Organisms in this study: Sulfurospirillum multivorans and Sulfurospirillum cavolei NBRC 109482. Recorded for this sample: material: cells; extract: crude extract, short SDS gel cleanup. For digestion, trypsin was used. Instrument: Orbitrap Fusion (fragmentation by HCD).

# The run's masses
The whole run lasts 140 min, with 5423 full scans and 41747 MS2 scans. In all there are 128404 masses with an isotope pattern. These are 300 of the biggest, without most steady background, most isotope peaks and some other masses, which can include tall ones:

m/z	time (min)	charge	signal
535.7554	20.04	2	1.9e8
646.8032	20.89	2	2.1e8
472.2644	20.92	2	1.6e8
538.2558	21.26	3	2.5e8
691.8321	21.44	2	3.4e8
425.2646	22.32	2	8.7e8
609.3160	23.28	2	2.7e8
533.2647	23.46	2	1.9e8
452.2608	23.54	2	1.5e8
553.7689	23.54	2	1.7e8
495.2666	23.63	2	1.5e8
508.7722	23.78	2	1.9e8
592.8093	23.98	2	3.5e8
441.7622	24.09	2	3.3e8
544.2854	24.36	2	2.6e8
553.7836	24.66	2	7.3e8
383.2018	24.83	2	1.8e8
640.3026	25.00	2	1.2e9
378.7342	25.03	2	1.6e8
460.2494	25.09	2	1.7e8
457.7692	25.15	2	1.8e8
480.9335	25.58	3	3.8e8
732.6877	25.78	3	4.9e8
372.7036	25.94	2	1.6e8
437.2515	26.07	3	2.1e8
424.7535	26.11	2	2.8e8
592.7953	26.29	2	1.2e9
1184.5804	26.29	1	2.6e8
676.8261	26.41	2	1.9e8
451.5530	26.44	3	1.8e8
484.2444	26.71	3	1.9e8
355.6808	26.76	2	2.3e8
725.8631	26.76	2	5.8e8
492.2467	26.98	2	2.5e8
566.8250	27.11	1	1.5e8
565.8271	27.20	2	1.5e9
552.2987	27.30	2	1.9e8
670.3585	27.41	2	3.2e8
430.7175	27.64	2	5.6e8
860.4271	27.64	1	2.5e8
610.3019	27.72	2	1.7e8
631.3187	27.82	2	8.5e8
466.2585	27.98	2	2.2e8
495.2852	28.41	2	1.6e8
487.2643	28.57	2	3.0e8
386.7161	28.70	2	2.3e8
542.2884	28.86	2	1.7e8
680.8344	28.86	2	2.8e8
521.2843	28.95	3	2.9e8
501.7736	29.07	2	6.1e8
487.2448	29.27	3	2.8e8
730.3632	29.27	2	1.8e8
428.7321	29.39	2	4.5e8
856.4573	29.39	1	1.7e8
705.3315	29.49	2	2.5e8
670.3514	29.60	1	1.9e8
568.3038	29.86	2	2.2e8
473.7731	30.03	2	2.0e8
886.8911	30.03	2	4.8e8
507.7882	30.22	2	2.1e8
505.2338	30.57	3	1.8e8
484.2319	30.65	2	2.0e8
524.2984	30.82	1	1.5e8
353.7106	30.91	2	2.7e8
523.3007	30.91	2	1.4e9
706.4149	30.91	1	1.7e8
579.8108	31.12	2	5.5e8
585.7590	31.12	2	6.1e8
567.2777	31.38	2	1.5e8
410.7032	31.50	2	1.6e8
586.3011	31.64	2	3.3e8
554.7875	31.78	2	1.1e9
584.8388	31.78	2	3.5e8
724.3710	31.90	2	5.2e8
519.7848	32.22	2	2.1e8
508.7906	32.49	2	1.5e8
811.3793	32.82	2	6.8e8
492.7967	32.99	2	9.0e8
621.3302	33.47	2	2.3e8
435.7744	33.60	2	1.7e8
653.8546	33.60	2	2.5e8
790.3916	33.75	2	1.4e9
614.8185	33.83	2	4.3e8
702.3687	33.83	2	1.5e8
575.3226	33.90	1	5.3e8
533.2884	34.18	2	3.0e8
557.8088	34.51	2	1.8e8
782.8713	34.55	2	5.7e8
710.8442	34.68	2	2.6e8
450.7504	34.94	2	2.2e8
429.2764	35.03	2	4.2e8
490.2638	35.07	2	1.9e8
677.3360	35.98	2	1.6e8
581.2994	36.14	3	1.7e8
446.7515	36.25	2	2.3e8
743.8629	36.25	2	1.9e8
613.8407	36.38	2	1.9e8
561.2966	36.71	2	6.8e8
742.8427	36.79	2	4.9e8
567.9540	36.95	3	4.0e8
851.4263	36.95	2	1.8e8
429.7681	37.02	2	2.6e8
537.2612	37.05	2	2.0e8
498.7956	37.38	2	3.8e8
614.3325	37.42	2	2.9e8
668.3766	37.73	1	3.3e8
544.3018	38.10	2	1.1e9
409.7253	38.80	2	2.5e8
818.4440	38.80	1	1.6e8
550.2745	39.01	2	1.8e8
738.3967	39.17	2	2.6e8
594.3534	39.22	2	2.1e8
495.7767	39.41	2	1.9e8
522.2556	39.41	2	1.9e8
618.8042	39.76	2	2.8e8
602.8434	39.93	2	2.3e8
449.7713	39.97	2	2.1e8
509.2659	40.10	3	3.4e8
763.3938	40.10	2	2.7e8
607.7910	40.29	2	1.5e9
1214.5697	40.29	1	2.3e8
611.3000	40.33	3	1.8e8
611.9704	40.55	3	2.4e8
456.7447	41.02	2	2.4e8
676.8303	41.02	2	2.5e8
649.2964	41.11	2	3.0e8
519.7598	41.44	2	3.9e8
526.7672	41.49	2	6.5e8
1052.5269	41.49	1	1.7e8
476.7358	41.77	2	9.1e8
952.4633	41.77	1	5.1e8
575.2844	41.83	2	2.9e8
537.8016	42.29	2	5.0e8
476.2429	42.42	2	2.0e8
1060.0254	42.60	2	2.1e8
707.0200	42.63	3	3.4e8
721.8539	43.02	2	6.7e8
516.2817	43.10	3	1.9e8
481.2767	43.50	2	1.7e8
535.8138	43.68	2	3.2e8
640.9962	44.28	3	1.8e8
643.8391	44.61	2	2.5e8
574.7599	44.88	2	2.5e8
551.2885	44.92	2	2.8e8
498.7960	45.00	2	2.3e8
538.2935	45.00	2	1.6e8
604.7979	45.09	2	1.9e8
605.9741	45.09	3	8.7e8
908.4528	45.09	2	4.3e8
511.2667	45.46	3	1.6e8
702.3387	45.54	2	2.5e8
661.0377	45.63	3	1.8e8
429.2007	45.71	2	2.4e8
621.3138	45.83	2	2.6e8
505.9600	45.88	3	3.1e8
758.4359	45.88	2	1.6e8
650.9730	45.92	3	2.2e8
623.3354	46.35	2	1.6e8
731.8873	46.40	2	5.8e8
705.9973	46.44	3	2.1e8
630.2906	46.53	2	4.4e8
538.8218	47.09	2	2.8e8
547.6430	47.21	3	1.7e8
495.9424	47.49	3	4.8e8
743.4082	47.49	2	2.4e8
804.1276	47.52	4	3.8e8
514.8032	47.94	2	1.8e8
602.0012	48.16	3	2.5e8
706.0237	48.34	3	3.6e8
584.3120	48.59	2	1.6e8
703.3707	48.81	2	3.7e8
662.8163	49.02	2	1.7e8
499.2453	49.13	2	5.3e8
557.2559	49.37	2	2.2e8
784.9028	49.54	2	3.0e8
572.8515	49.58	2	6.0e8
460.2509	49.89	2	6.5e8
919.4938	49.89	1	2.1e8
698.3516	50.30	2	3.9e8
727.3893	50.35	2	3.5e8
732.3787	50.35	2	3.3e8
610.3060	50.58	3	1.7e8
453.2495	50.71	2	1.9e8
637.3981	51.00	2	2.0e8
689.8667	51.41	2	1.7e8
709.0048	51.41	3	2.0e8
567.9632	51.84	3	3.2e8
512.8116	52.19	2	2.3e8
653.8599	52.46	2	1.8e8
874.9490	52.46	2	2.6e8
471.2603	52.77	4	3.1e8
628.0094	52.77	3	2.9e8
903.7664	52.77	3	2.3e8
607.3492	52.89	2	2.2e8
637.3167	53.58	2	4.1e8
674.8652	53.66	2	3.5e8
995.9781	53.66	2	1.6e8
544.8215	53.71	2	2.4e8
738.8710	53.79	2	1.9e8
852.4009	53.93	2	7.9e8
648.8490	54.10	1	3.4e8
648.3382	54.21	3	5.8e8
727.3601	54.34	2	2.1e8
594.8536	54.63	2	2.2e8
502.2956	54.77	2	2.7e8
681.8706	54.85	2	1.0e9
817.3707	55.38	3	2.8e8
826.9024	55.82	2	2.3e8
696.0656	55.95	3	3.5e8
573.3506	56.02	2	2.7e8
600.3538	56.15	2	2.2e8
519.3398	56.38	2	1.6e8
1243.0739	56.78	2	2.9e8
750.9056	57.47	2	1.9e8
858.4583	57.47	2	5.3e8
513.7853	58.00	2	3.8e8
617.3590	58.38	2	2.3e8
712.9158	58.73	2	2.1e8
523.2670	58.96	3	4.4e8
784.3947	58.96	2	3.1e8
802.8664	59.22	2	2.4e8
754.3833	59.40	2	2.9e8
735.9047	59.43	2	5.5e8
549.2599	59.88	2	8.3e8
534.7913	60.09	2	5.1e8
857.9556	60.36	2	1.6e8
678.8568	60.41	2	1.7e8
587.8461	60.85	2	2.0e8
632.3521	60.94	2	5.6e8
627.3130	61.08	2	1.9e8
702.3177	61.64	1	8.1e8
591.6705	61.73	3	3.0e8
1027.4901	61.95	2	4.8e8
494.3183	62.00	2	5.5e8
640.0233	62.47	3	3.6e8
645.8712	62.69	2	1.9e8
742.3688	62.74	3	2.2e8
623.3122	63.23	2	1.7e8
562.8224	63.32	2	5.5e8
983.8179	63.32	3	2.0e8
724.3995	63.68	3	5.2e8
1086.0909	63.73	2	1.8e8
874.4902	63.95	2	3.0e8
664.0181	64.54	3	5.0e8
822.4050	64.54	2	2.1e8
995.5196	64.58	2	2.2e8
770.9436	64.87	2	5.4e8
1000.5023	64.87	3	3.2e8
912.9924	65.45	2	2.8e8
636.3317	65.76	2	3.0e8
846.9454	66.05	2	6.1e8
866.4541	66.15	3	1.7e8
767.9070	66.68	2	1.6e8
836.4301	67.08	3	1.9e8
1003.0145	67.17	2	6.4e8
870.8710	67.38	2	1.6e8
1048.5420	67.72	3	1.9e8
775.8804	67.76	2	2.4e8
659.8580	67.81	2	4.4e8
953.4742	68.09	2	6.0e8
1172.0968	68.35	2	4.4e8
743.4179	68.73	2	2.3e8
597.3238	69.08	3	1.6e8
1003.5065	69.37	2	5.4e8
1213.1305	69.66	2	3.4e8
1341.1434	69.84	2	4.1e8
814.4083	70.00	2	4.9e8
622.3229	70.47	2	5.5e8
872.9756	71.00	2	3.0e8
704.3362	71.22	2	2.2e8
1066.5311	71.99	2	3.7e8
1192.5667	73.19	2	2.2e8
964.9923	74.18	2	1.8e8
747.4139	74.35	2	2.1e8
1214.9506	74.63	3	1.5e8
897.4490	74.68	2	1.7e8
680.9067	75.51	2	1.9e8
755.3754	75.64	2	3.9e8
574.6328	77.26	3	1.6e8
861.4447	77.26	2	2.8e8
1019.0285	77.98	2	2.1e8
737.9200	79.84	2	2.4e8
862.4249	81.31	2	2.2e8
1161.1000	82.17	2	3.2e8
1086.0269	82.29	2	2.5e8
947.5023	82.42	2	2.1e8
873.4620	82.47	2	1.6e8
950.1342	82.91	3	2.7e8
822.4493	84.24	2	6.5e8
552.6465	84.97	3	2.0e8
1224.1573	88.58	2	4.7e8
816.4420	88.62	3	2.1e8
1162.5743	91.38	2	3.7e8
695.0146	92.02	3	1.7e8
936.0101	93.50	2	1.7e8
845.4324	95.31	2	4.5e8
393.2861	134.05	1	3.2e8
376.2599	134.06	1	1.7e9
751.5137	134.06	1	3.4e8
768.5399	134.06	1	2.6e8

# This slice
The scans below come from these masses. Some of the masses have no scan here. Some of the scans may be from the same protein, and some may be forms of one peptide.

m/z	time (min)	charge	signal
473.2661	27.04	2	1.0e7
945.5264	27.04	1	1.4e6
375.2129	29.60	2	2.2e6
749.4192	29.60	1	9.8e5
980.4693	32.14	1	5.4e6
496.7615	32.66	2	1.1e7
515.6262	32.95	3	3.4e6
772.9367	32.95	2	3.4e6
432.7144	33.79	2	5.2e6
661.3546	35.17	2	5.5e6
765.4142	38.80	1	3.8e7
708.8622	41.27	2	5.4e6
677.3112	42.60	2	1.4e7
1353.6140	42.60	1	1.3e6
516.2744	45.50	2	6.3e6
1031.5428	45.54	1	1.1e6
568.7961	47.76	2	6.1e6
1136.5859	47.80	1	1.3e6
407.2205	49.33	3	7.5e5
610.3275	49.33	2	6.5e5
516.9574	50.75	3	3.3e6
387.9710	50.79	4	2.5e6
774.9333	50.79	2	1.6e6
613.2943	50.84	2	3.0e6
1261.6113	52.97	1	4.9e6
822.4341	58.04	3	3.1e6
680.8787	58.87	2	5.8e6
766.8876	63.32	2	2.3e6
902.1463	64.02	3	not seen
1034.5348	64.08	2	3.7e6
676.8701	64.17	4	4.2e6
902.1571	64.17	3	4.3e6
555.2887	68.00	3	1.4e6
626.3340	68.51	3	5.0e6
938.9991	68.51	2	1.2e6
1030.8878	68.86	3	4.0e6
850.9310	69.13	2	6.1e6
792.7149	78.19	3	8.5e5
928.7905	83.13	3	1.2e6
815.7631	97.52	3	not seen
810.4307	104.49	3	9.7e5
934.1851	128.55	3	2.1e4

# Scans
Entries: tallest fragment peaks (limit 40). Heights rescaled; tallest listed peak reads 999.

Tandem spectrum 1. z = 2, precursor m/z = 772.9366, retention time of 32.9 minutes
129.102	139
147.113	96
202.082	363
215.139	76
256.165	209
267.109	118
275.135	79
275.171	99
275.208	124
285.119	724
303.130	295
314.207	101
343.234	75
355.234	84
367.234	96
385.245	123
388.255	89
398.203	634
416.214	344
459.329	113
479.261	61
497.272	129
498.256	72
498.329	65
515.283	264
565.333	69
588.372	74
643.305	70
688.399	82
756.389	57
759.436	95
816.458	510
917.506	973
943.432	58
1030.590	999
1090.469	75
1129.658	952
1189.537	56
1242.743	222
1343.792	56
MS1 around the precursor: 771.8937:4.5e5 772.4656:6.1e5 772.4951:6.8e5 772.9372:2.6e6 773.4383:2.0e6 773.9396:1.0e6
ID: NSTIVITGANDAIKK
Certainty: near certain, 99%
Source protein: Dynamin-like domain-containing protein (SMUL_0553, A0AA86DXA7)
Labelled peaks:
129.102 y1-18
147.113 y1
202.082 b2
215.139 int. TI
275.135 a3
275.208 y2
285.119 b3-18
303.130 b3
314.207 int. TIV
398.203 b4-18
416.214 b4
459.329 y4
497.272 b5-18
498.256 b5-17
515.283 b5
565.333 y11^2
688.399 y6
759.436 y7
816.458 y8
917.506 y9
1030.590 y10
1129.658 y11
1242.743 y12
1343.792 y13

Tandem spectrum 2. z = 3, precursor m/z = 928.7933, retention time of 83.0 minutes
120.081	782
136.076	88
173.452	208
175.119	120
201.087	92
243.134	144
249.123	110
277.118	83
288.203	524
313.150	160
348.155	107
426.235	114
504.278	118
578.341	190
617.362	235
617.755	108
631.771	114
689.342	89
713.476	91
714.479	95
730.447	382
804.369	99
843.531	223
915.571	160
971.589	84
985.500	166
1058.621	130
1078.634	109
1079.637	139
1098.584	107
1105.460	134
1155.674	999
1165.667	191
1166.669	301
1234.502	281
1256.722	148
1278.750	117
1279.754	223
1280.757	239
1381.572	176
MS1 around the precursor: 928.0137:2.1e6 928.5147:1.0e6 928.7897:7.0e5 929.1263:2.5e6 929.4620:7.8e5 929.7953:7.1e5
ID: FAGHYLDEGDEFFTPSQIIITDIR
Certainty: near certain, 99%
Source protein: Succinyl-diaminopimelate desuccinylase (dapE, A0AA86AK03)
Labelled peaks:
120.081 Imm-F
136.076 Imm-Y
175.119 y1
249.123 int. FT
277.118 int. EF
288.203 y2
313.150 int. PSQ
426.235 int. PSQI
504.278 y4
578.341 y10^2
617.362 y5
617.755 b11^2
689.342 b6
730.447 y6
804.369 b7
843.531 y7
971.589 y8
1058.621 y9
1105.460 b10
1155.674 y10
1234.502 b11
1256.722 y11
1381.572 b12

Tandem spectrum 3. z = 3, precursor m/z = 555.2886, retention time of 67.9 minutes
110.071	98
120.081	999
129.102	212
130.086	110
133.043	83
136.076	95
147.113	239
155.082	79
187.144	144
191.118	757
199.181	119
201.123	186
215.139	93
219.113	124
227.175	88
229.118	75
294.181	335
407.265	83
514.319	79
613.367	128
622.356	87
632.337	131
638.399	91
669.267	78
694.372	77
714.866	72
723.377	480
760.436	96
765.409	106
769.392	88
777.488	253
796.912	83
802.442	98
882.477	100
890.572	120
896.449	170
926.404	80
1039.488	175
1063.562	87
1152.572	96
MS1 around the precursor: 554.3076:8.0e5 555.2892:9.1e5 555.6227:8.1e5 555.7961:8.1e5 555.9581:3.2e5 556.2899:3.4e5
ID: AFC[Carbamidomethyl]EEHLGSLLIFK
Certainty: near certain, 99%
Source protein: Dynamin-like domain-containing protein (SMUL_0553, A0AA86DXA7)
Labelled peaks:
110.071 Imm-H
120.081 Imm-F
129.102 y1-18
130.086 y1-17
133.043 Imm-C(cam)
147.113 y1
191.118 a2
199.181 int. LL-28
201.123 int. SL
219.113 b2
227.175 int. LL
294.181 y2
407.265 y3
514.319 y9^2
714.866 y12-17^2
723.377 y12^2
777.488 y7
796.912 y13^2
890.572 y8

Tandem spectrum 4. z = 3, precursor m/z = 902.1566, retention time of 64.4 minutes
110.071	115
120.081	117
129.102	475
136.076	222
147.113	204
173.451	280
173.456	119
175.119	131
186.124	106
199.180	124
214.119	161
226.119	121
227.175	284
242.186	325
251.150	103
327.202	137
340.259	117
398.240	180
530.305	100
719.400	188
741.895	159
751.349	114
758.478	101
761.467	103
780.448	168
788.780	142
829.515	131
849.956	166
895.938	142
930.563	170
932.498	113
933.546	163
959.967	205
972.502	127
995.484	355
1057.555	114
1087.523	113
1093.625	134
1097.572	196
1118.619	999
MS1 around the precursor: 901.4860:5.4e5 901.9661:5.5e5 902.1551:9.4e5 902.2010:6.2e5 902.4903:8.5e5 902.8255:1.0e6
ID: NVLAIHLSSLSSPQSLNYHIQNIR
Certainty: very likely, 90%
Source protein: OmpR like DNA-binding response regulator (SMUL_1211, A0AA86AL47)
Labelled peaks:
110.071 Imm-H
136.076 Imm-Y
175.119 y1
186.124 a2
214.119 b2
226.119 int. PQ
251.150 int. IH
327.202 b3
398.240 b4
530.305 y4
741.895 y12^2
761.467 b7
780.448 y6
972.502 y17^2
1057.555 y8
1097.572 y19^2
1118.619 b11-17

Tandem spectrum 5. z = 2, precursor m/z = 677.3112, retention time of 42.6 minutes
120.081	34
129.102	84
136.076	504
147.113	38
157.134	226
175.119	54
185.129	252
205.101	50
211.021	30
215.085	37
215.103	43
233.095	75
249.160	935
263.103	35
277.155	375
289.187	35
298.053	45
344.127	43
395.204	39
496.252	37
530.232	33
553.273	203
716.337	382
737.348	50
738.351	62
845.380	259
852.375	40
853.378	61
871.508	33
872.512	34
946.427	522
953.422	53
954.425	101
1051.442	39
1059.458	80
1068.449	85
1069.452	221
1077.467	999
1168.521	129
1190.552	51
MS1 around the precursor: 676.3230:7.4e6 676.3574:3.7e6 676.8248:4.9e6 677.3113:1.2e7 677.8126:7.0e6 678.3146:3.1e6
ID: YIMTEYGTGYR
Certainty: near certain, 99%
Source protein: OmpR like DNA-binding response regulator (SMUL_1211, A0AA86AL47)
Labelled peaks:
136.076 Imm-Y
175.119 y1
205.101 int. MT-28
215.085 int. MT-18
233.095 int. MT
249.160 a2
277.155 b2
395.204 y3
496.252 y4
530.232 y9-18^2
553.273 y5
716.337 y6
845.380 y7
946.427 y8
1059.458 y9-18
1077.467 y9
1190.552 y10

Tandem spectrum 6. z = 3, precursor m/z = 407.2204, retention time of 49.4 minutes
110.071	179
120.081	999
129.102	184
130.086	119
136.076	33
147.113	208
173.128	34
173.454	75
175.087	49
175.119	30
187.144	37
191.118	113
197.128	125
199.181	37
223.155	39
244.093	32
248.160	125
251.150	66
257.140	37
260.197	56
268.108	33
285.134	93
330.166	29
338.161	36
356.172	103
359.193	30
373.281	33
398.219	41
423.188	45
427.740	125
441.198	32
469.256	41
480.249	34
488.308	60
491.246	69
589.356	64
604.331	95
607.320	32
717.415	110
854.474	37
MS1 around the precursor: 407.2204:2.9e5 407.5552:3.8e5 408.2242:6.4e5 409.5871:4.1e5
ID: FAFHLINETK
Certainty: near certain, 99%
Source protein: Exopolyphosphatase (SMUL_0311, A0AA86ALA7)
Labelled peaks:
110.071 Imm-H
120.081 Imm-F
129.102 y1-18
130.086 y1-17
147.113 y1
191.118 a2
223.155 int. HL-28
244.093 int. NE
248.160 y2
251.150 int. HL
257.140 int. FH-28
285.134 int. FH
356.172 int. AFH
359.193 y3-18
398.219 int. FHL
427.740 y7^2
469.256 int. AFHL
491.246 y4
604.331 y5
717.415 y6
854.474 y7

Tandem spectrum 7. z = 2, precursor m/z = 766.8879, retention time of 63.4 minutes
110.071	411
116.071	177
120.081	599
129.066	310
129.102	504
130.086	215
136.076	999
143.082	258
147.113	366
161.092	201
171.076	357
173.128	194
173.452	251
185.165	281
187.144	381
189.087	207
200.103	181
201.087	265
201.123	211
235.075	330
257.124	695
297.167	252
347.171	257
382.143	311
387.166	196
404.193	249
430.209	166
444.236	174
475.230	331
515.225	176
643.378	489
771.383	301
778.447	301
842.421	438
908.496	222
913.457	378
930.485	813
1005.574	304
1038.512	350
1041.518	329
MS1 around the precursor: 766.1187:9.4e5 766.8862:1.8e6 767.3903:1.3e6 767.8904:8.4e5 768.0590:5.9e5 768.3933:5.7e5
ID: EAYYGAVGALNYLK selected as M+1
Certainty: toss-up, 45%
Source protein: Exopolyphosphatase (SMUL_0311, A0AA86ALA7), if the peptide is right
Labelled peaks:
129.102 y1-18
130.086 y1-17
136.076 Imm-Y
147.113 y1
201.087 b2
778.447 y7
1005.574 y10

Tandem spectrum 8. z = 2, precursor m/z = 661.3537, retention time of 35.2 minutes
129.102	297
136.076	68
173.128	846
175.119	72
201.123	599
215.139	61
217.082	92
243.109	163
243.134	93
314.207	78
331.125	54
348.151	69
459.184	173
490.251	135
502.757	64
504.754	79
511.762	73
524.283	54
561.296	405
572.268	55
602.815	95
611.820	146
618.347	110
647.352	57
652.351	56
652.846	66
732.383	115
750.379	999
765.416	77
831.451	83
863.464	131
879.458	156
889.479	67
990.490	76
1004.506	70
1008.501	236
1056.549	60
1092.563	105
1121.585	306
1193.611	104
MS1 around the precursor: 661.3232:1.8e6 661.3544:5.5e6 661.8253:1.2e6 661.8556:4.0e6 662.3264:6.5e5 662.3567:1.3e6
ID: TVIENFKKEDV
Certainty: near certain, 99%
Source protein: Succinyl-diaminopimelate desuccinylase (dapE, A0AA86AK03)
Labelled peaks:
173.128 a2
201.123 b2
215.139 int. IE-28
243.134 int. IE
314.207 b3
490.251 y4
504.754 y8^2
561.296 y9^2
602.815 b10^2
618.347 y5
652.351 precursor-18^2
652.846 precursor-17^2
765.416 y6
879.458 y7
990.490 y8-18
1008.501 y8
1121.585 y9
Another precursor seems to contribute: SENQIPESVYR (2+), giving y1 175.119, b2 217.082, b3 331.125, b4 459.184, y4 524.283, b5 572.268, y6 750.379, y7 863.464

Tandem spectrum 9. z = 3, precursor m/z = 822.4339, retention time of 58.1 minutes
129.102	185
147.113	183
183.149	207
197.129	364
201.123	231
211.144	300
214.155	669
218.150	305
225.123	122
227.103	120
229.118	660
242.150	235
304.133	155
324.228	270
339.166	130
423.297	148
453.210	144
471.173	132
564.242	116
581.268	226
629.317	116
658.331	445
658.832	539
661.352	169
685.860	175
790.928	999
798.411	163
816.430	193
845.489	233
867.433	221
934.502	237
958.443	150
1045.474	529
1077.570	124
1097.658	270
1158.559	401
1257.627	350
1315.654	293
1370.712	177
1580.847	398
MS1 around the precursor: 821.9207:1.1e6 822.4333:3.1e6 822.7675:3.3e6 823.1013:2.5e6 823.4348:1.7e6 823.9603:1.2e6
ID: QINNQSSIPIIVLSC[Carbamidomethyl]HSNLEAK
Certainty: near certain, 99%
Source protein: OmpR like DNA-binding response regulator (SMUL_1211, A0AA86AL47)
Labelled peaks:
129.102 y1-18
147.113 y1
183.149 int. IP-28
201.123 y2-17
211.144 int. IP
214.155 a2
218.150 y2
225.123 b2-17
242.150 b2
324.228 int. IPI
339.166 b3-17
423.297 int. PIIV
453.210 b4-17
581.268 b5-17
629.317 y11^2
661.352 y6
685.860 y12^2
790.928 y14^2
798.411 y7
816.430 precursor-18^3
867.433 b8-18
934.502 y17^2
958.443 y8
1045.474 y9
1077.570 b10-18
1158.559 y10
1257.627 y11
1370.712 y12
1580.847 y14

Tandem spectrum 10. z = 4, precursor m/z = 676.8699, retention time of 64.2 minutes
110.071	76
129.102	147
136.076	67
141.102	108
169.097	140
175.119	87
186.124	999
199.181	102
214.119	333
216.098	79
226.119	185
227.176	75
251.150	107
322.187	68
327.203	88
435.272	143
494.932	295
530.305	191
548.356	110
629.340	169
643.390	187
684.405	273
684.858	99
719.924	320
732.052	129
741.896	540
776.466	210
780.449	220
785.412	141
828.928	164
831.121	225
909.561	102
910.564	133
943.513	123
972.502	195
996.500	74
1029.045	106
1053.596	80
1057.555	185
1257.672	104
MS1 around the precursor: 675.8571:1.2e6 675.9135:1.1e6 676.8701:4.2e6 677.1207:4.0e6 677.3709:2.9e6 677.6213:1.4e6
The same neutral mass as scan 4, in a different charge state and at about the same time. Shared peaks include that scan's b2, b3, y1, y4, y6, y8, y12^2 and y17^2.
ID: NVLAIHLSSLSSPQSLNYHIQNIR
Certainty: near certain, 99%
Source protein: OmpR like DNA-binding response regulator (SMUL_1211, A0AA86AL47)
Labelled peaks:
110.071 Imm-H
136.076 Imm-Y
175.119 y1
186.124 a2
214.119 b2
216.098 int. QS
226.119 int. PQ
251.150 int. IH
322.187 int. AIH
327.203 b3
435.272 int. LAIH
494.932 y12^3
530.305 y4
629.340 y10^2
643.390 y5
684.858 y11-17^2
732.052 y19^3
741.896 y12^2
780.449 y6
785.412 y13^2
828.928 y14^2
831.121 y22^3
943.513 y7
972.502 y17^2
1029.045 y18^2
1057.555 y8
1257.672 y10

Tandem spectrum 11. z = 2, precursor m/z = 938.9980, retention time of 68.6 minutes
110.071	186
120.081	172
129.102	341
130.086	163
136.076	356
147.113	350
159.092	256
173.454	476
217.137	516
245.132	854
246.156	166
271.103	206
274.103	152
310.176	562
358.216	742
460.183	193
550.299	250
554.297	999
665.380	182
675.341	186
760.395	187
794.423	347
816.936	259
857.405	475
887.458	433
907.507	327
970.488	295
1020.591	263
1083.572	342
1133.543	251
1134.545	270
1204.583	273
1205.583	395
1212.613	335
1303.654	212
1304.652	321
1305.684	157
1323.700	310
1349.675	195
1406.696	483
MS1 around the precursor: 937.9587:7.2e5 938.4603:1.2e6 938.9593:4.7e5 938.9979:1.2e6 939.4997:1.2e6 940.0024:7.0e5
ID: MILIGHELISSEPFYK
Certainty: near certain, 99%
Source protein: Uncharacterized protein (SMUL_0526, A0AA86ALQ8)
Labelled peaks:
110.071 Imm-H
120.081 Imm-F
129.102 y1-18
130.086 y1-17
136.076 Imm-Y
147.113 y1
217.137 a2
245.132 b2
310.176 y2
358.216 b3
554.297 y4
665.380 b6
675.341 y11^2
760.395 y13^2
794.423 b7
816.936 y14^2
857.405 y7
907.507 b8
970.488 y8
1020.591 b9
1083.572 y9
1212.613 y10
1305.684 b12-18
1323.700 b12
1349.675 y11
1406.696 y12

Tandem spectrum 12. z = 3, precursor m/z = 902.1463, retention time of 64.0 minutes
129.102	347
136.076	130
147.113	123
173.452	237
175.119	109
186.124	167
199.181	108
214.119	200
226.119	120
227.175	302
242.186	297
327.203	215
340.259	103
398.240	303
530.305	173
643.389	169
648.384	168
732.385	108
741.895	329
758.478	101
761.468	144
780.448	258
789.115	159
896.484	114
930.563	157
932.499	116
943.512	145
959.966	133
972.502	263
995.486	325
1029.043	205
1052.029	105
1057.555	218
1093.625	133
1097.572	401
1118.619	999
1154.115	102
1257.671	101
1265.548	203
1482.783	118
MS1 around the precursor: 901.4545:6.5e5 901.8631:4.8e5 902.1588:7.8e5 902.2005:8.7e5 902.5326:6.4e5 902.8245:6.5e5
Same precursor as scan 4 and at about the same time. Shared peaks include that scan's b7, y1, y4, y6, y8, y12^2, y17^2 and y19^2.
ID: NVLAIHLSSLSSPQSLNYHIQNIR
Certainty: very likely, 90%
Source protein: OmpR like DNA-binding response regulator (SMUL_1211, A0AA86AL47)
Labelled peaks:
136.076 Imm-Y
175.119 y1
186.124 a2
214.119 b2
226.119 int. PQ
327.203 b3
398.240 b4
530.305 y4
643.389 y5
648.384 b6
741.895 y12^2
761.468 b7
780.448 y6
896.484 precursor-17^3
943.512 y7
972.502 y17^2
1029.043 y18^2
1057.555 y8
1097.572 y19^2
1118.619 b11-17
1154.115 y20^2
1257.671 y10
1482.783 y12

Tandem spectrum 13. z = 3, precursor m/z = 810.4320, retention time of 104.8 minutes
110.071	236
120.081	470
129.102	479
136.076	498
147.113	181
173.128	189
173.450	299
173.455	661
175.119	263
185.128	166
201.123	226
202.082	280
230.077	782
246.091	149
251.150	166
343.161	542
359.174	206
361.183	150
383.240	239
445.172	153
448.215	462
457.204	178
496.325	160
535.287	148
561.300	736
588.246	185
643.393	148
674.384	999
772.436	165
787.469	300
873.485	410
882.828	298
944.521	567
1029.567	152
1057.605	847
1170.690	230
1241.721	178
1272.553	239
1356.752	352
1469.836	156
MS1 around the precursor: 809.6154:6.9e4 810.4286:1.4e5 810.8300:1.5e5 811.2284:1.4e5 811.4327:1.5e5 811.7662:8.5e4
ID: NDLNMLSTALDAILATEFLHVK
Certainty: near certain, 99%
Source protein: Dynamin-like domain-containing protein (SMUL_0553, A0AA86DXA7)
Labelled peaks:
110.071 Imm-H
120.081 Imm-F
129.102 y1-18
147.113 y1
173.128 int. LS-28
185.128 int. AL
201.123 int. LS
202.082 a2
230.077 b2
246.091 int. NM
251.150 int. LH
343.161 b3
359.174 int. LNM
383.240 y3
457.204 b4
496.325 y4
588.246 b5
643.393 y5
772.436 y6
873.485 y7
944.521 y8
1057.605 y9
1170.690 y10
1241.721 y11
1356.752 y12
1469.836 y13

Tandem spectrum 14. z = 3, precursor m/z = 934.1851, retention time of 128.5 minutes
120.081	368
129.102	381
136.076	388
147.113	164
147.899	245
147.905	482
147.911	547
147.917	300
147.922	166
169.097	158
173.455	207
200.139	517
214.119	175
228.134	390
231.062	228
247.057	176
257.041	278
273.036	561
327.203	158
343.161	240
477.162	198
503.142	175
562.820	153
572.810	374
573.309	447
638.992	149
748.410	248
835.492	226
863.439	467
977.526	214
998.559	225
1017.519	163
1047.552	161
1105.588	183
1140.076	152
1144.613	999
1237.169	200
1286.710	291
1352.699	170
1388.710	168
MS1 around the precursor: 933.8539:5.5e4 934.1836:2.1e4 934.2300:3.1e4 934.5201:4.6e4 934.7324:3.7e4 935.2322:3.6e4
ID: unassigned

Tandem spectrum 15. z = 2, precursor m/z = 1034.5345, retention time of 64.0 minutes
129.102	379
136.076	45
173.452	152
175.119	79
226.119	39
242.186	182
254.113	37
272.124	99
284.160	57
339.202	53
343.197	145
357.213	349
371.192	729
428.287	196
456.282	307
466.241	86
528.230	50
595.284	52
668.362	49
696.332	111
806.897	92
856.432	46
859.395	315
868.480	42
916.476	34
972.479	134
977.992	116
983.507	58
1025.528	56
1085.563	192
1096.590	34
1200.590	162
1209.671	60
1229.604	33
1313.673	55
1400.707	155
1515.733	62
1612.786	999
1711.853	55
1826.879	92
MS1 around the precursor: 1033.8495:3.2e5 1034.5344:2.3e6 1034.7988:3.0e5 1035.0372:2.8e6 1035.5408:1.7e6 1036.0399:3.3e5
ID: no confident match

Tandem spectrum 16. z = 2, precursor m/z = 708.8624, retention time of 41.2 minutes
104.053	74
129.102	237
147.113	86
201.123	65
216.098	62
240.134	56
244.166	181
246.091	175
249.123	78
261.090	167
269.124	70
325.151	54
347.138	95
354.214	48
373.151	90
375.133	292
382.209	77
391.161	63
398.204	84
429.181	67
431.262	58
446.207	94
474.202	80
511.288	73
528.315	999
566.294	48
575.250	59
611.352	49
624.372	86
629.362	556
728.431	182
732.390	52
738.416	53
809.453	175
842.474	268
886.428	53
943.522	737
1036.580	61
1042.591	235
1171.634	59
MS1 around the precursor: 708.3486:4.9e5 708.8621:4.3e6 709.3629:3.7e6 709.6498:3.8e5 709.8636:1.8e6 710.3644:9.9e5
ID: GGMEVTNVTPGNLK
Certainty: near certain, 99%
Source protein: Succinyl-diaminopimelate desuccinylase (dapE, A0AA86AK03)
Labelled peaks:
104.053 Imm-M
129.102 y1-18
147.113 y1
201.123 int. VT
216.098 int. TN
246.091 b3
261.090 int. ME
269.124 int. PGN
347.138 a4
375.133 b4
382.209 int. PGNL
431.262 y4
446.207 a5
474.202 b5
511.288 y5-17
528.315 y5
575.250 b6
611.352 y6-18
629.362 y6
728.431 y7
842.474 y8
943.522 y9
1042.591 y10
1171.634 y11

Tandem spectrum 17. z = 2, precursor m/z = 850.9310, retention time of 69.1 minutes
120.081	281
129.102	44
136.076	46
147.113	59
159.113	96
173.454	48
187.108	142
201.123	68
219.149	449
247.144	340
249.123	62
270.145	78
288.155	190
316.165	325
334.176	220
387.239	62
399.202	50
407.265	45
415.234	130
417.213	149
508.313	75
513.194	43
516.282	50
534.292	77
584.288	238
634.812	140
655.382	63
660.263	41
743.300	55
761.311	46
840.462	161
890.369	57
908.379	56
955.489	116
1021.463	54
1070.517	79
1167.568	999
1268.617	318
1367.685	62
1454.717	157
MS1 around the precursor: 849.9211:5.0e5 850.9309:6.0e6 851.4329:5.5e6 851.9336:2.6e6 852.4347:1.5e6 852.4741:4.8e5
ID: FVSVTPDDGGAFTFIK
Certainty: near certain, 99%
Source protein: Succinyl-diaminopimelate desuccinylase (dapE, A0AA86AK03)
Labelled peaks:
120.081 Imm-F
129.102 y1-18
147.113 y1
159.113 int. VS-28
187.108 int. VS
201.123 int. VT
219.149 a2
247.144 b2
249.123 int. FT
270.145 int. SVT-18
288.155 int. SVT
316.165 b3-18
334.176 b3
407.265 y3
415.234 b4-18
508.313 y4
513.194 int. PDDGGA
516.282 b5-18
534.292 b5
584.288 y11^2
634.812 y12^2
655.382 y5
840.462 y8
955.489 y9
1070.517 y10
1167.568 y11
1268.617 y12
1367.685 y13
1454.717 y14

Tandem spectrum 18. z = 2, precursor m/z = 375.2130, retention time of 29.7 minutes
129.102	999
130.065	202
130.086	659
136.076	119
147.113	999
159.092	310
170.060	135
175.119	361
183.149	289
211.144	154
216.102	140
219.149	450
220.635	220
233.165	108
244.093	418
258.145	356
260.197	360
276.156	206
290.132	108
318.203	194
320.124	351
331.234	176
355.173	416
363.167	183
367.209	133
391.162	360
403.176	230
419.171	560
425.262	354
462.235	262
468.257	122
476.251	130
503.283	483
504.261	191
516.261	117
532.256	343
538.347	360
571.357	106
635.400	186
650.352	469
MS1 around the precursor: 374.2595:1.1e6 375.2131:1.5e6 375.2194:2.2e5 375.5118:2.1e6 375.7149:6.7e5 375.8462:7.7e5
ID: VFGDAIK
Certainty: near certain, 99%
Source protein: Succinyl-diaminopimelate desuccinylase (dapE, A0AA86AK03)
Labelled peaks:
129.102 y1-18
130.086 y1-17
147.113 y1
219.149 a2
244.093 int. GDA
260.197 y2
320.124 int. FGD
331.234 y3
391.162 int. FGDA
503.283 y5
650.352 y6

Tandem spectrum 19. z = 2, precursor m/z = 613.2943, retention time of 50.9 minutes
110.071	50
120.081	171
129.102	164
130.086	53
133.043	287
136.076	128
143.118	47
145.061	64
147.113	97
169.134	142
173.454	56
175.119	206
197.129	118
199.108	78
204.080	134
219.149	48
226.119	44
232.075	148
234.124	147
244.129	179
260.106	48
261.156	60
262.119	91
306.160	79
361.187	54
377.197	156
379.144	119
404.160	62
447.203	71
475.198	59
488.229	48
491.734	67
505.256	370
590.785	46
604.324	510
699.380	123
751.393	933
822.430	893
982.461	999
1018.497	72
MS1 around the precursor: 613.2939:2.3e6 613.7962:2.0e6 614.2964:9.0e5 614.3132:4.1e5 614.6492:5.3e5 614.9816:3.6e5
ID: SGVC[Carbamidomethyl]AFVQAMR
Certainty: near certain, 99%
Source protein: Succinyl-diaminopimelate desuccinylase (dapE, A0AA86AK03)
Labelled peaks:
120.081 Imm-F
133.043 Imm-C(cam)
145.061 b2
175.119 y1
204.080 int. C[Carbamidomethyl]A-28
226.119 b3-18
232.075 int. C[Carbamidomethyl]A
244.129 b3
260.106 int. VC[Carbamidomethyl]
306.160 y2
377.197 y3
379.144 int. C[Carbamidomethyl]AF
404.160 b4
447.203 a5
475.198 b5
488.229 y4-17
491.734 y8^2
505.256 y4
604.324 y5
751.393 y6
822.430 y7
982.461 y8

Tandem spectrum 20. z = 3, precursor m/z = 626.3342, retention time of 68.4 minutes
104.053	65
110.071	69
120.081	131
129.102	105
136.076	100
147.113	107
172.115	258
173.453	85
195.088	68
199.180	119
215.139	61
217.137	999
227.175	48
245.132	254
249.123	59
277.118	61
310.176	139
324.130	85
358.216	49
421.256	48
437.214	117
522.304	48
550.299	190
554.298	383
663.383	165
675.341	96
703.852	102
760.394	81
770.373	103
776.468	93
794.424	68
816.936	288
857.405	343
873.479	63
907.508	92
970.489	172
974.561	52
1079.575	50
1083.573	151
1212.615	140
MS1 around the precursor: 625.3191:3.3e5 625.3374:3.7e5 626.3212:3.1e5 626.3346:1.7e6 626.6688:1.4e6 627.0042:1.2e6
Same neutral mass as scan 11, at another charge and at about the same time. Recurring here: scan 11's y4, y7, y8, y9, y10, y11^2, y13^2 and y14^2.
ID: MILIGHELISSEPFYK
Certainty: near certain, 99%
Source protein: Uncharacterized protein (SMUL_0526, A0AA86ALQ8)
Labelled peaks:
104.053 Imm-M
110.071 Imm-H
120.081 Imm-F
129.102 y1-18
136.076 Imm-Y
147.113 y1
195.088 int. GH
199.180 int. IL-28
217.137 a2
227.175 int. IL
245.132 b2
310.176 y2
324.130 int. GHE
358.216 b3
421.256 int. LIGH
437.214 int. IGHE
554.298 y4
675.341 y11^2
703.852 y12^2
760.394 y13^2
770.373 y6
794.424 b7
816.936 y14^2
857.405 y7
873.479 y15^2
907.508 b8
970.489 y8
1083.573 y9
1212.615 y10

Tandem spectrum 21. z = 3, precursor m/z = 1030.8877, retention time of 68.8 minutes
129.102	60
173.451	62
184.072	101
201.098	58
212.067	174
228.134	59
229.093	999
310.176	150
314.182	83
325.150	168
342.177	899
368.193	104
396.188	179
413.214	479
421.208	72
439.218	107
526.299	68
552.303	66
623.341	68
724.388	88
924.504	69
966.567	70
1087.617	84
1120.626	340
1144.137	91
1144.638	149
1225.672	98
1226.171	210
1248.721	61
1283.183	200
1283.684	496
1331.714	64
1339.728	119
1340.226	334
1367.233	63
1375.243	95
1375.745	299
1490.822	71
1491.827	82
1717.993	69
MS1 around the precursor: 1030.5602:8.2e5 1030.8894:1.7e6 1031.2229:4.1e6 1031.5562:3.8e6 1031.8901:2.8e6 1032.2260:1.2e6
ID: NNLAIDYNNQTILLNQKPVSLTAIEYK
Certainty: near certain, 99%
Source protein: OmpR like DNA-binding response regulator (SMUL_1211, A0AA86AL47)
Labelled peaks:
129.102 y1-18
201.098 a2
212.067 b2-17
228.134 int. NL
229.093 b2
310.176 y2
314.182 a3
325.150 b3-17
342.177 b3
396.188 b4-17
413.214 b4
421.208 y3-18
439.218 y3
526.299 b5
552.303 y4
623.341 y5
724.388 y6
924.504 y8
1120.626 y10
1144.137 y20^2
1144.638 y20^2 M+1
1225.672 y21^2
1226.171 y21^2 M+1
1248.721 y11
1283.183 y22^2
1283.684 y22^2 M+1
1339.728 y23^2
1340.226 y23^2 M+1
1375.243 y24^2
1375.745 y24^2 M+1
1490.822 y13
1491.827 y13 M+1

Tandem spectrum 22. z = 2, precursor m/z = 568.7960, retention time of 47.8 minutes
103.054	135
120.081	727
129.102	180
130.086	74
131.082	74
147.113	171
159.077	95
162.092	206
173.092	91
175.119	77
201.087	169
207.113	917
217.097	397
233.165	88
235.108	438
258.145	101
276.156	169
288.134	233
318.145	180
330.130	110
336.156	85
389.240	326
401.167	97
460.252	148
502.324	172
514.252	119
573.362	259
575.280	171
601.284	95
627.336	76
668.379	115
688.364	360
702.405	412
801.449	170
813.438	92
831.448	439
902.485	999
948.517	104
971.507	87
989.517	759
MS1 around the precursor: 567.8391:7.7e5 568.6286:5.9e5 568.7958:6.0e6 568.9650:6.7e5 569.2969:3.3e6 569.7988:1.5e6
ID: FSAEEALLEK
Certainty: near certain, 99%
Source protein: Dynamin-like domain-containing protein (SMUL_0553, A0AA86DXA7)
Labelled peaks:
120.081 Imm-F
129.102 y1-18
130.086 y1-17
131.082 int. SA-28
147.113 y1
159.077 int. SA
173.092 int. AE-28
201.087 int. AE
207.113 a2
217.097 b2-18
235.108 b2
258.145 y2-18
276.156 y2
288.134 b3-18
330.130 int. AEE
389.240 y3
401.167 int. AEEA
502.324 y4
573.362 y5
702.405 y6
813.438 y7-18
831.448 y7
902.485 y8
971.507 y9-18
989.517 y9

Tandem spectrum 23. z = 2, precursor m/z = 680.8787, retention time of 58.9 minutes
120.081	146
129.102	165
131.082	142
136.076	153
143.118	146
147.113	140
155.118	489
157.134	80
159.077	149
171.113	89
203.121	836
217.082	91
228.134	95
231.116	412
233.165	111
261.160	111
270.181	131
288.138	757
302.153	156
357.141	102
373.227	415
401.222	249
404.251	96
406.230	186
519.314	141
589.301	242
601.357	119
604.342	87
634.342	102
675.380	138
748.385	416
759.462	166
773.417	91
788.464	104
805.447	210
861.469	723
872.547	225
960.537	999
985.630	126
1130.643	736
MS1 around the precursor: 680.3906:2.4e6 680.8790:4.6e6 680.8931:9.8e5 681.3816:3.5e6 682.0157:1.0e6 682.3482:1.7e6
ID: VMGIVLNDLSATK
Certainty: near certain, 99%
Source protein: Dynamin-like domain-containing protein (SMUL_0553, A0AA86DXA7)
Labelled peaks:
129.102 y1-18
131.082 int. SA-28
143.118 int. GI-28
147.113 y1
159.077 int. SA
171.113 int. GI
203.121 a2
228.134 int. LN
231.116 b2
270.181 int. GIV
288.138 b3
302.153 int. MGI
373.227 a4
401.222 b4
406.230 y4
519.314 y5
634.342 y6
748.385 y7
861.469 y8
960.537 y9
1130.643 y11

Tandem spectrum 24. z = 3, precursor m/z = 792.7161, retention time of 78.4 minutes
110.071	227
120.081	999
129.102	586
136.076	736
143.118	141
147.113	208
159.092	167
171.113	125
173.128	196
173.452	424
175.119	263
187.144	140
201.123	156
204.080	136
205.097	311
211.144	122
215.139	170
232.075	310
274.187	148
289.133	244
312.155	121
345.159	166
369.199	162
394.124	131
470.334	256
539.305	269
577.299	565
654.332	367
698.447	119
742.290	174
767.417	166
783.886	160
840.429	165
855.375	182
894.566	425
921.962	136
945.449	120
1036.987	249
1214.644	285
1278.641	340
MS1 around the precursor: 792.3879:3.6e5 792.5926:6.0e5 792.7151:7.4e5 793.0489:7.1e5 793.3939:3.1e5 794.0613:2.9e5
ID: FGVDDYLC[Carbamidomethyl]KPFM[Oxidation]LEELEVR
Certainty: very likely, 90%
Source protein: OmpR like DNA-binding response regulator (SMUL_1211, A0AA86AL47)
Labelled peaks:
120.081 Imm-F
136.076 Imm-Y
175.119 y1
205.097 b2
274.187 y2
394.124 int. DDY
783.886 y12^2
840.429 y13^2
921.962 y14^2
1036.987 y16^2
1214.644 y10-64
1278.641 y10

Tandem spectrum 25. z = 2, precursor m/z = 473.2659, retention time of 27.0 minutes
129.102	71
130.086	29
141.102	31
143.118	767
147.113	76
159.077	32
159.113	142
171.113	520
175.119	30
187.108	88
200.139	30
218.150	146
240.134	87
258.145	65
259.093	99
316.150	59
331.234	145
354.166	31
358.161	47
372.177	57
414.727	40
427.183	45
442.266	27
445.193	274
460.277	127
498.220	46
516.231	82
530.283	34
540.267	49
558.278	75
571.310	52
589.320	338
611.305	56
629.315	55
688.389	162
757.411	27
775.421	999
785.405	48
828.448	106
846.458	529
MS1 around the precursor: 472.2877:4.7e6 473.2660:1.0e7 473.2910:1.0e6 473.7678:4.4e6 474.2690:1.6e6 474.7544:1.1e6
ID: VASVEEIAK
Certainty: near certain, 99%
Source protein: Uncharacterized protein (SMUL_0526, A0AA86ALQ8)
Labelled peaks:
129.102 y1-18
130.086 y1-17
143.118 a2
147.113 y1
159.077 int. AS
159.113 int. SV-28
171.113 b2
187.108 int. SV
200.139 y2-18
218.150 y2
240.134 b3-18
258.145 b3
259.093 int. EE
316.150 int. SVE
331.234 y3
354.166 int. EEI-18
358.161 int. VEE
372.177 int. EEI
414.727 y8-18^2
442.266 y4-18
445.193 int. SVEE
460.277 y4
571.310 y5-18
589.320 y5
688.389 y6
757.411 y7-18
775.421 y7
828.448 y8-18
846.458 y8

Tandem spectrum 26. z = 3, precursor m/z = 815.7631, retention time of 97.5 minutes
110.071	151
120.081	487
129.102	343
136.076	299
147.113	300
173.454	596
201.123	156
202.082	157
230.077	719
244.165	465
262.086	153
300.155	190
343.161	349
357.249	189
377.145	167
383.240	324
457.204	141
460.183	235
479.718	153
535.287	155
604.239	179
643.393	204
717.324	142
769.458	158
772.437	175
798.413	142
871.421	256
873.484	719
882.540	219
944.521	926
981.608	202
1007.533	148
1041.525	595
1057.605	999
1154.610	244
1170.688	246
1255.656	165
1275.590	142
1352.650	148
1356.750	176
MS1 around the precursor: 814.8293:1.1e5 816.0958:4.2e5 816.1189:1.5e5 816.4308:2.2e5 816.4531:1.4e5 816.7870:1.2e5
Against scan 13, the neutral mass is about 15.99 Da heavier. The peaks in common include scan 13's y3, y5, y6, y7, y8, y9, y10 and y12. Moved by the same mass: that scan's b5 to 604.239.
ID: NDLNM[Oxidation]LSTALDAILATEFLHVK
Certainty: near certain, 99%
Source protein: Dynamin-like domain-containing protein (SMUL_0553, A0AA86DXA7)
Labelled peaks:
110.071 Imm-H
120.081 Imm-F
129.102 y1-18
147.113 y1
201.123 int. LS
202.082 a2
230.077 b2
262.086 int. NM[Oxidation]
300.155 int. ALD
343.161 b3
383.240 y3
457.204 b4
604.239 b5
643.393 y5
717.324 b6
772.437 y6
873.484 y7
944.521 y8
1057.605 y9
1170.688 y10
1275.590 b12
1356.750 y12

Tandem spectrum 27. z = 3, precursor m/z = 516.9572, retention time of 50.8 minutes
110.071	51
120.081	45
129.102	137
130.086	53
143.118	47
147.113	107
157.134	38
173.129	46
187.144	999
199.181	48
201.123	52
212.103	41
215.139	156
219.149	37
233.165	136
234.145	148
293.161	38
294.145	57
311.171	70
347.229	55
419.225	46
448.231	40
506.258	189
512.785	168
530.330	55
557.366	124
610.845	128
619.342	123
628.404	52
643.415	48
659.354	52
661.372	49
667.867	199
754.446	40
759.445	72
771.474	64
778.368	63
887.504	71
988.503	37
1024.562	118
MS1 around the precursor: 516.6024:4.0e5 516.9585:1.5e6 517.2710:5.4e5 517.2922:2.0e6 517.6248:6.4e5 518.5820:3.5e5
ID: TINPVHQMAPLLSK
Certainty: near certain, 99%
Source protein: Succinyl-diaminopimelate desuccinylase (dapE, A0AA86AK03)
Labelled peaks:
110.071 Imm-H
129.102 y1-18
130.086 y1-17
147.113 y1
173.129 int. LS-28
187.144 a2
201.123 int. LS
212.103 int. NP
215.139 b2
234.145 y2
311.171 b3-18
347.229 y3
448.231 int. NPVH
512.785 y9^2
557.366 y5
610.845 y11^2
628.404 y6
659.354 y12-17^2
667.867 y12^2
759.445 y7
887.504 y8
1024.562 y9

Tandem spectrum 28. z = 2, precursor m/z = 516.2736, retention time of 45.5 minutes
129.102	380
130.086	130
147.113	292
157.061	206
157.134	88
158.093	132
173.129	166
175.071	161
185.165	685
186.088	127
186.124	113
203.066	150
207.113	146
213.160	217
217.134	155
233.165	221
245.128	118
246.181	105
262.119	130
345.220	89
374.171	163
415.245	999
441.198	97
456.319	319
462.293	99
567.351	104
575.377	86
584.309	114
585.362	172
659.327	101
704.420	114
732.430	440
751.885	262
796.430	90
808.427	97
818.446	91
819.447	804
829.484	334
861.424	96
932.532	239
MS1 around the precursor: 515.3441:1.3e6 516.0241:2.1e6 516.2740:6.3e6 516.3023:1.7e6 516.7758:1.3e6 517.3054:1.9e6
ID: SDPFEPIVK
Certainty: near certain, 98%
Source protein: Succinyl-diaminopimelate desuccinylase (dapE, A0AA86AK03)
Labelled peaks:
129.102 y1-18
130.086 y1-17
147.113 y1
175.071 a2
203.066 b2
246.181 y2
374.171 int. PFE
415.245 y7^2
456.319 y4
567.351 y5-18
584.309 int. PFEPI
585.362 y5
732.430 y6
829.484 y7
Another precursor seems to contribute: VLDELTLTK (2+), giving b2 213.160, y4 462.293, y5 575.377, y6 704.420, y7 819.447, y8 932.532

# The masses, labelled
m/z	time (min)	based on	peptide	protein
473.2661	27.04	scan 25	VASVEEIAK	Uncharacterized protein (A0AA86ALQ8)
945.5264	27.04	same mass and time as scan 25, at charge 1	VASVEEIAK	Uncharacterized protein (A0AA86ALQ8)
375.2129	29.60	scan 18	VFGDAIK	dapE
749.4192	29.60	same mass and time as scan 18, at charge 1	VFGDAIK	dapE
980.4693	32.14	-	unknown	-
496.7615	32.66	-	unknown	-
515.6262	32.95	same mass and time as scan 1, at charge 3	NSTIVITGANDAIKK	Dynamin-like domain-containing protein (A0AA86DXA7)
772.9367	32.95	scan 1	NSTIVITGANDAIKK	Dynamin-like domain-containing protein (A0AA86DXA7)
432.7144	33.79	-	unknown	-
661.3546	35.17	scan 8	TVIENFKKEDV	dapE
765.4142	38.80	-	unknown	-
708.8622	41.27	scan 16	GGMEVTNVTPGNLK	dapE
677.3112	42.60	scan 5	YIMTEYGTGYR	OmpR like DNA-binding response regulator (A0AA86AL47)
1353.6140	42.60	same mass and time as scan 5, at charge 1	YIMTEYGTGYR	OmpR like DNA-binding response regulator (A0AA86AL47)
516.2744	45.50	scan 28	SDPFEPIVK	dapE
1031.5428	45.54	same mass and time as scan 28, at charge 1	SDPFEPIVK	dapE
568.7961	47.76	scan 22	FSAEEALLEK	Dynamin-like domain-containing protein (A0AA86DXA7)
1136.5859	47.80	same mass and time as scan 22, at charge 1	FSAEEALLEK	Dynamin-like domain-containing protein (A0AA86DXA7)
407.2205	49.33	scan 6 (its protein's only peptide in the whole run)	FAFHLINETK	Exopolyphosphatase (A0AA86ALA7) (rests on one peptide)
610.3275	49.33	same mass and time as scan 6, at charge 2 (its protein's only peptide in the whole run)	FAFHLINETK	Exopolyphosphatase (A0AA86ALA7) (rests on one peptide)
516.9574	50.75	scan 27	TINPVHQMAPLLSK	dapE
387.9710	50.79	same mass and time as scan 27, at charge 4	TINPVHQMAPLLSK	dapE
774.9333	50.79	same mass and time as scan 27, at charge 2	TINPVHQMAPLLSK	dapE
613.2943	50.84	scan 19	SGVC[Carbamidomethyl]AFVQAMR	dapE
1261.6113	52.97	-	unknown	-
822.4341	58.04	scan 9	QINNQSSIPIIVLSC[Carbamidomethyl]HSNLEAK	OmpR like DNA-binding response regulator (A0AA86AL47)
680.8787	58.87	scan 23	VMGIVLNDLSATK	Dynamin-like domain-containing protein (A0AA86DXA7)
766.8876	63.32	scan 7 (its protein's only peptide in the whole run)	EAYYGAVGALNYLK selected as M+1 (only a guess)	Exopolyphosphatase (A0AA86ALA7), if the peptide is right (rests on one peptide)
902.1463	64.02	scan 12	NVLAIHLSSLSSPQSLNYHIQNIR	OmpR like DNA-binding response regulator (A0AA86AL47)
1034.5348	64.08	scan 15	unknown	-
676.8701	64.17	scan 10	NVLAIHLSSLSSPQSLNYHIQNIR	OmpR like DNA-binding response regulator (A0AA86AL47)
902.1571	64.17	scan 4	NVLAIHLSSLSSPQSLNYHIQNIR	OmpR like DNA-binding response regulator (A0AA86AL47)
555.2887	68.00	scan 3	AFC[Carbamidomethyl]EEHLGSLLIFK	Dynamin-like domain-containing protein (A0AA86DXA7)
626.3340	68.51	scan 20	MILIGHELISSEPFYK	Uncharacterized protein (A0AA86ALQ8)
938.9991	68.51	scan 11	MILIGHELISSEPFYK	Uncharacterized protein (A0AA86ALQ8)
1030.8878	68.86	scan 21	NNLAIDYNNQTILLNQKPVSLTAIEYK	OmpR like DNA-binding response regulator (A0AA86AL47)
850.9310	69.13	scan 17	FVSVTPDDGGAFTFIK	dapE
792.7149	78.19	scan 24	FGVDDYLC[Carbamidomethyl]KPFM[Oxidation]LEELEVR	OmpR like DNA-binding response regulator (A0AA86AL47)
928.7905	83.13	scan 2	FAGHYLDEGDEFFTPSQIIITDIR	dapE
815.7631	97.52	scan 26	NDLNM[Oxidation]LSTALDAILATEFLHVK	Dynamin-like domain-containing protein (A0AA86DXA7)
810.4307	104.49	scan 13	NDLNMLSTALDAILATEFLHVK	Dynamin-like domain-containing protein (A0AA86DXA7)
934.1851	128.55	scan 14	unknown	-

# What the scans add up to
- Scans 1, 3, 13, 22, 23 and 26: 5 peptides of Dynamin-like domain-containing protein (SMUL_0553, A0AA86DXA7). These scans cover residues 655-683, 687-708, 741-750 and 775-787 of its 790 residues.
- Scans 2, 8, 16, 17, 18, 19, 27 and 28: 8 peptides of Succinyl-diaminopimelate desuccinylase (dapE, A0AA86AK03). These scans cover residues 14-29, 77-85, 99-109, 161-167, 193-244 and 360-370 of its 370 residues.
- Scans 4, 5, 9, 10, 12, 21 and 24: 5 peptides of OmpR like DNA-binding response regulator (SMUL_1211, A0AA86AL47). These scans cover residues 69-90, 96-114, 132-158, 174-197 and 209-219 of its 222 residues.
- Scans 11, 20 and 25: 2 peptides of Uncharacterized protein (SMUL_0526, A0AA86ALQ8). These scans cover residues 1-25 of its 125 residues.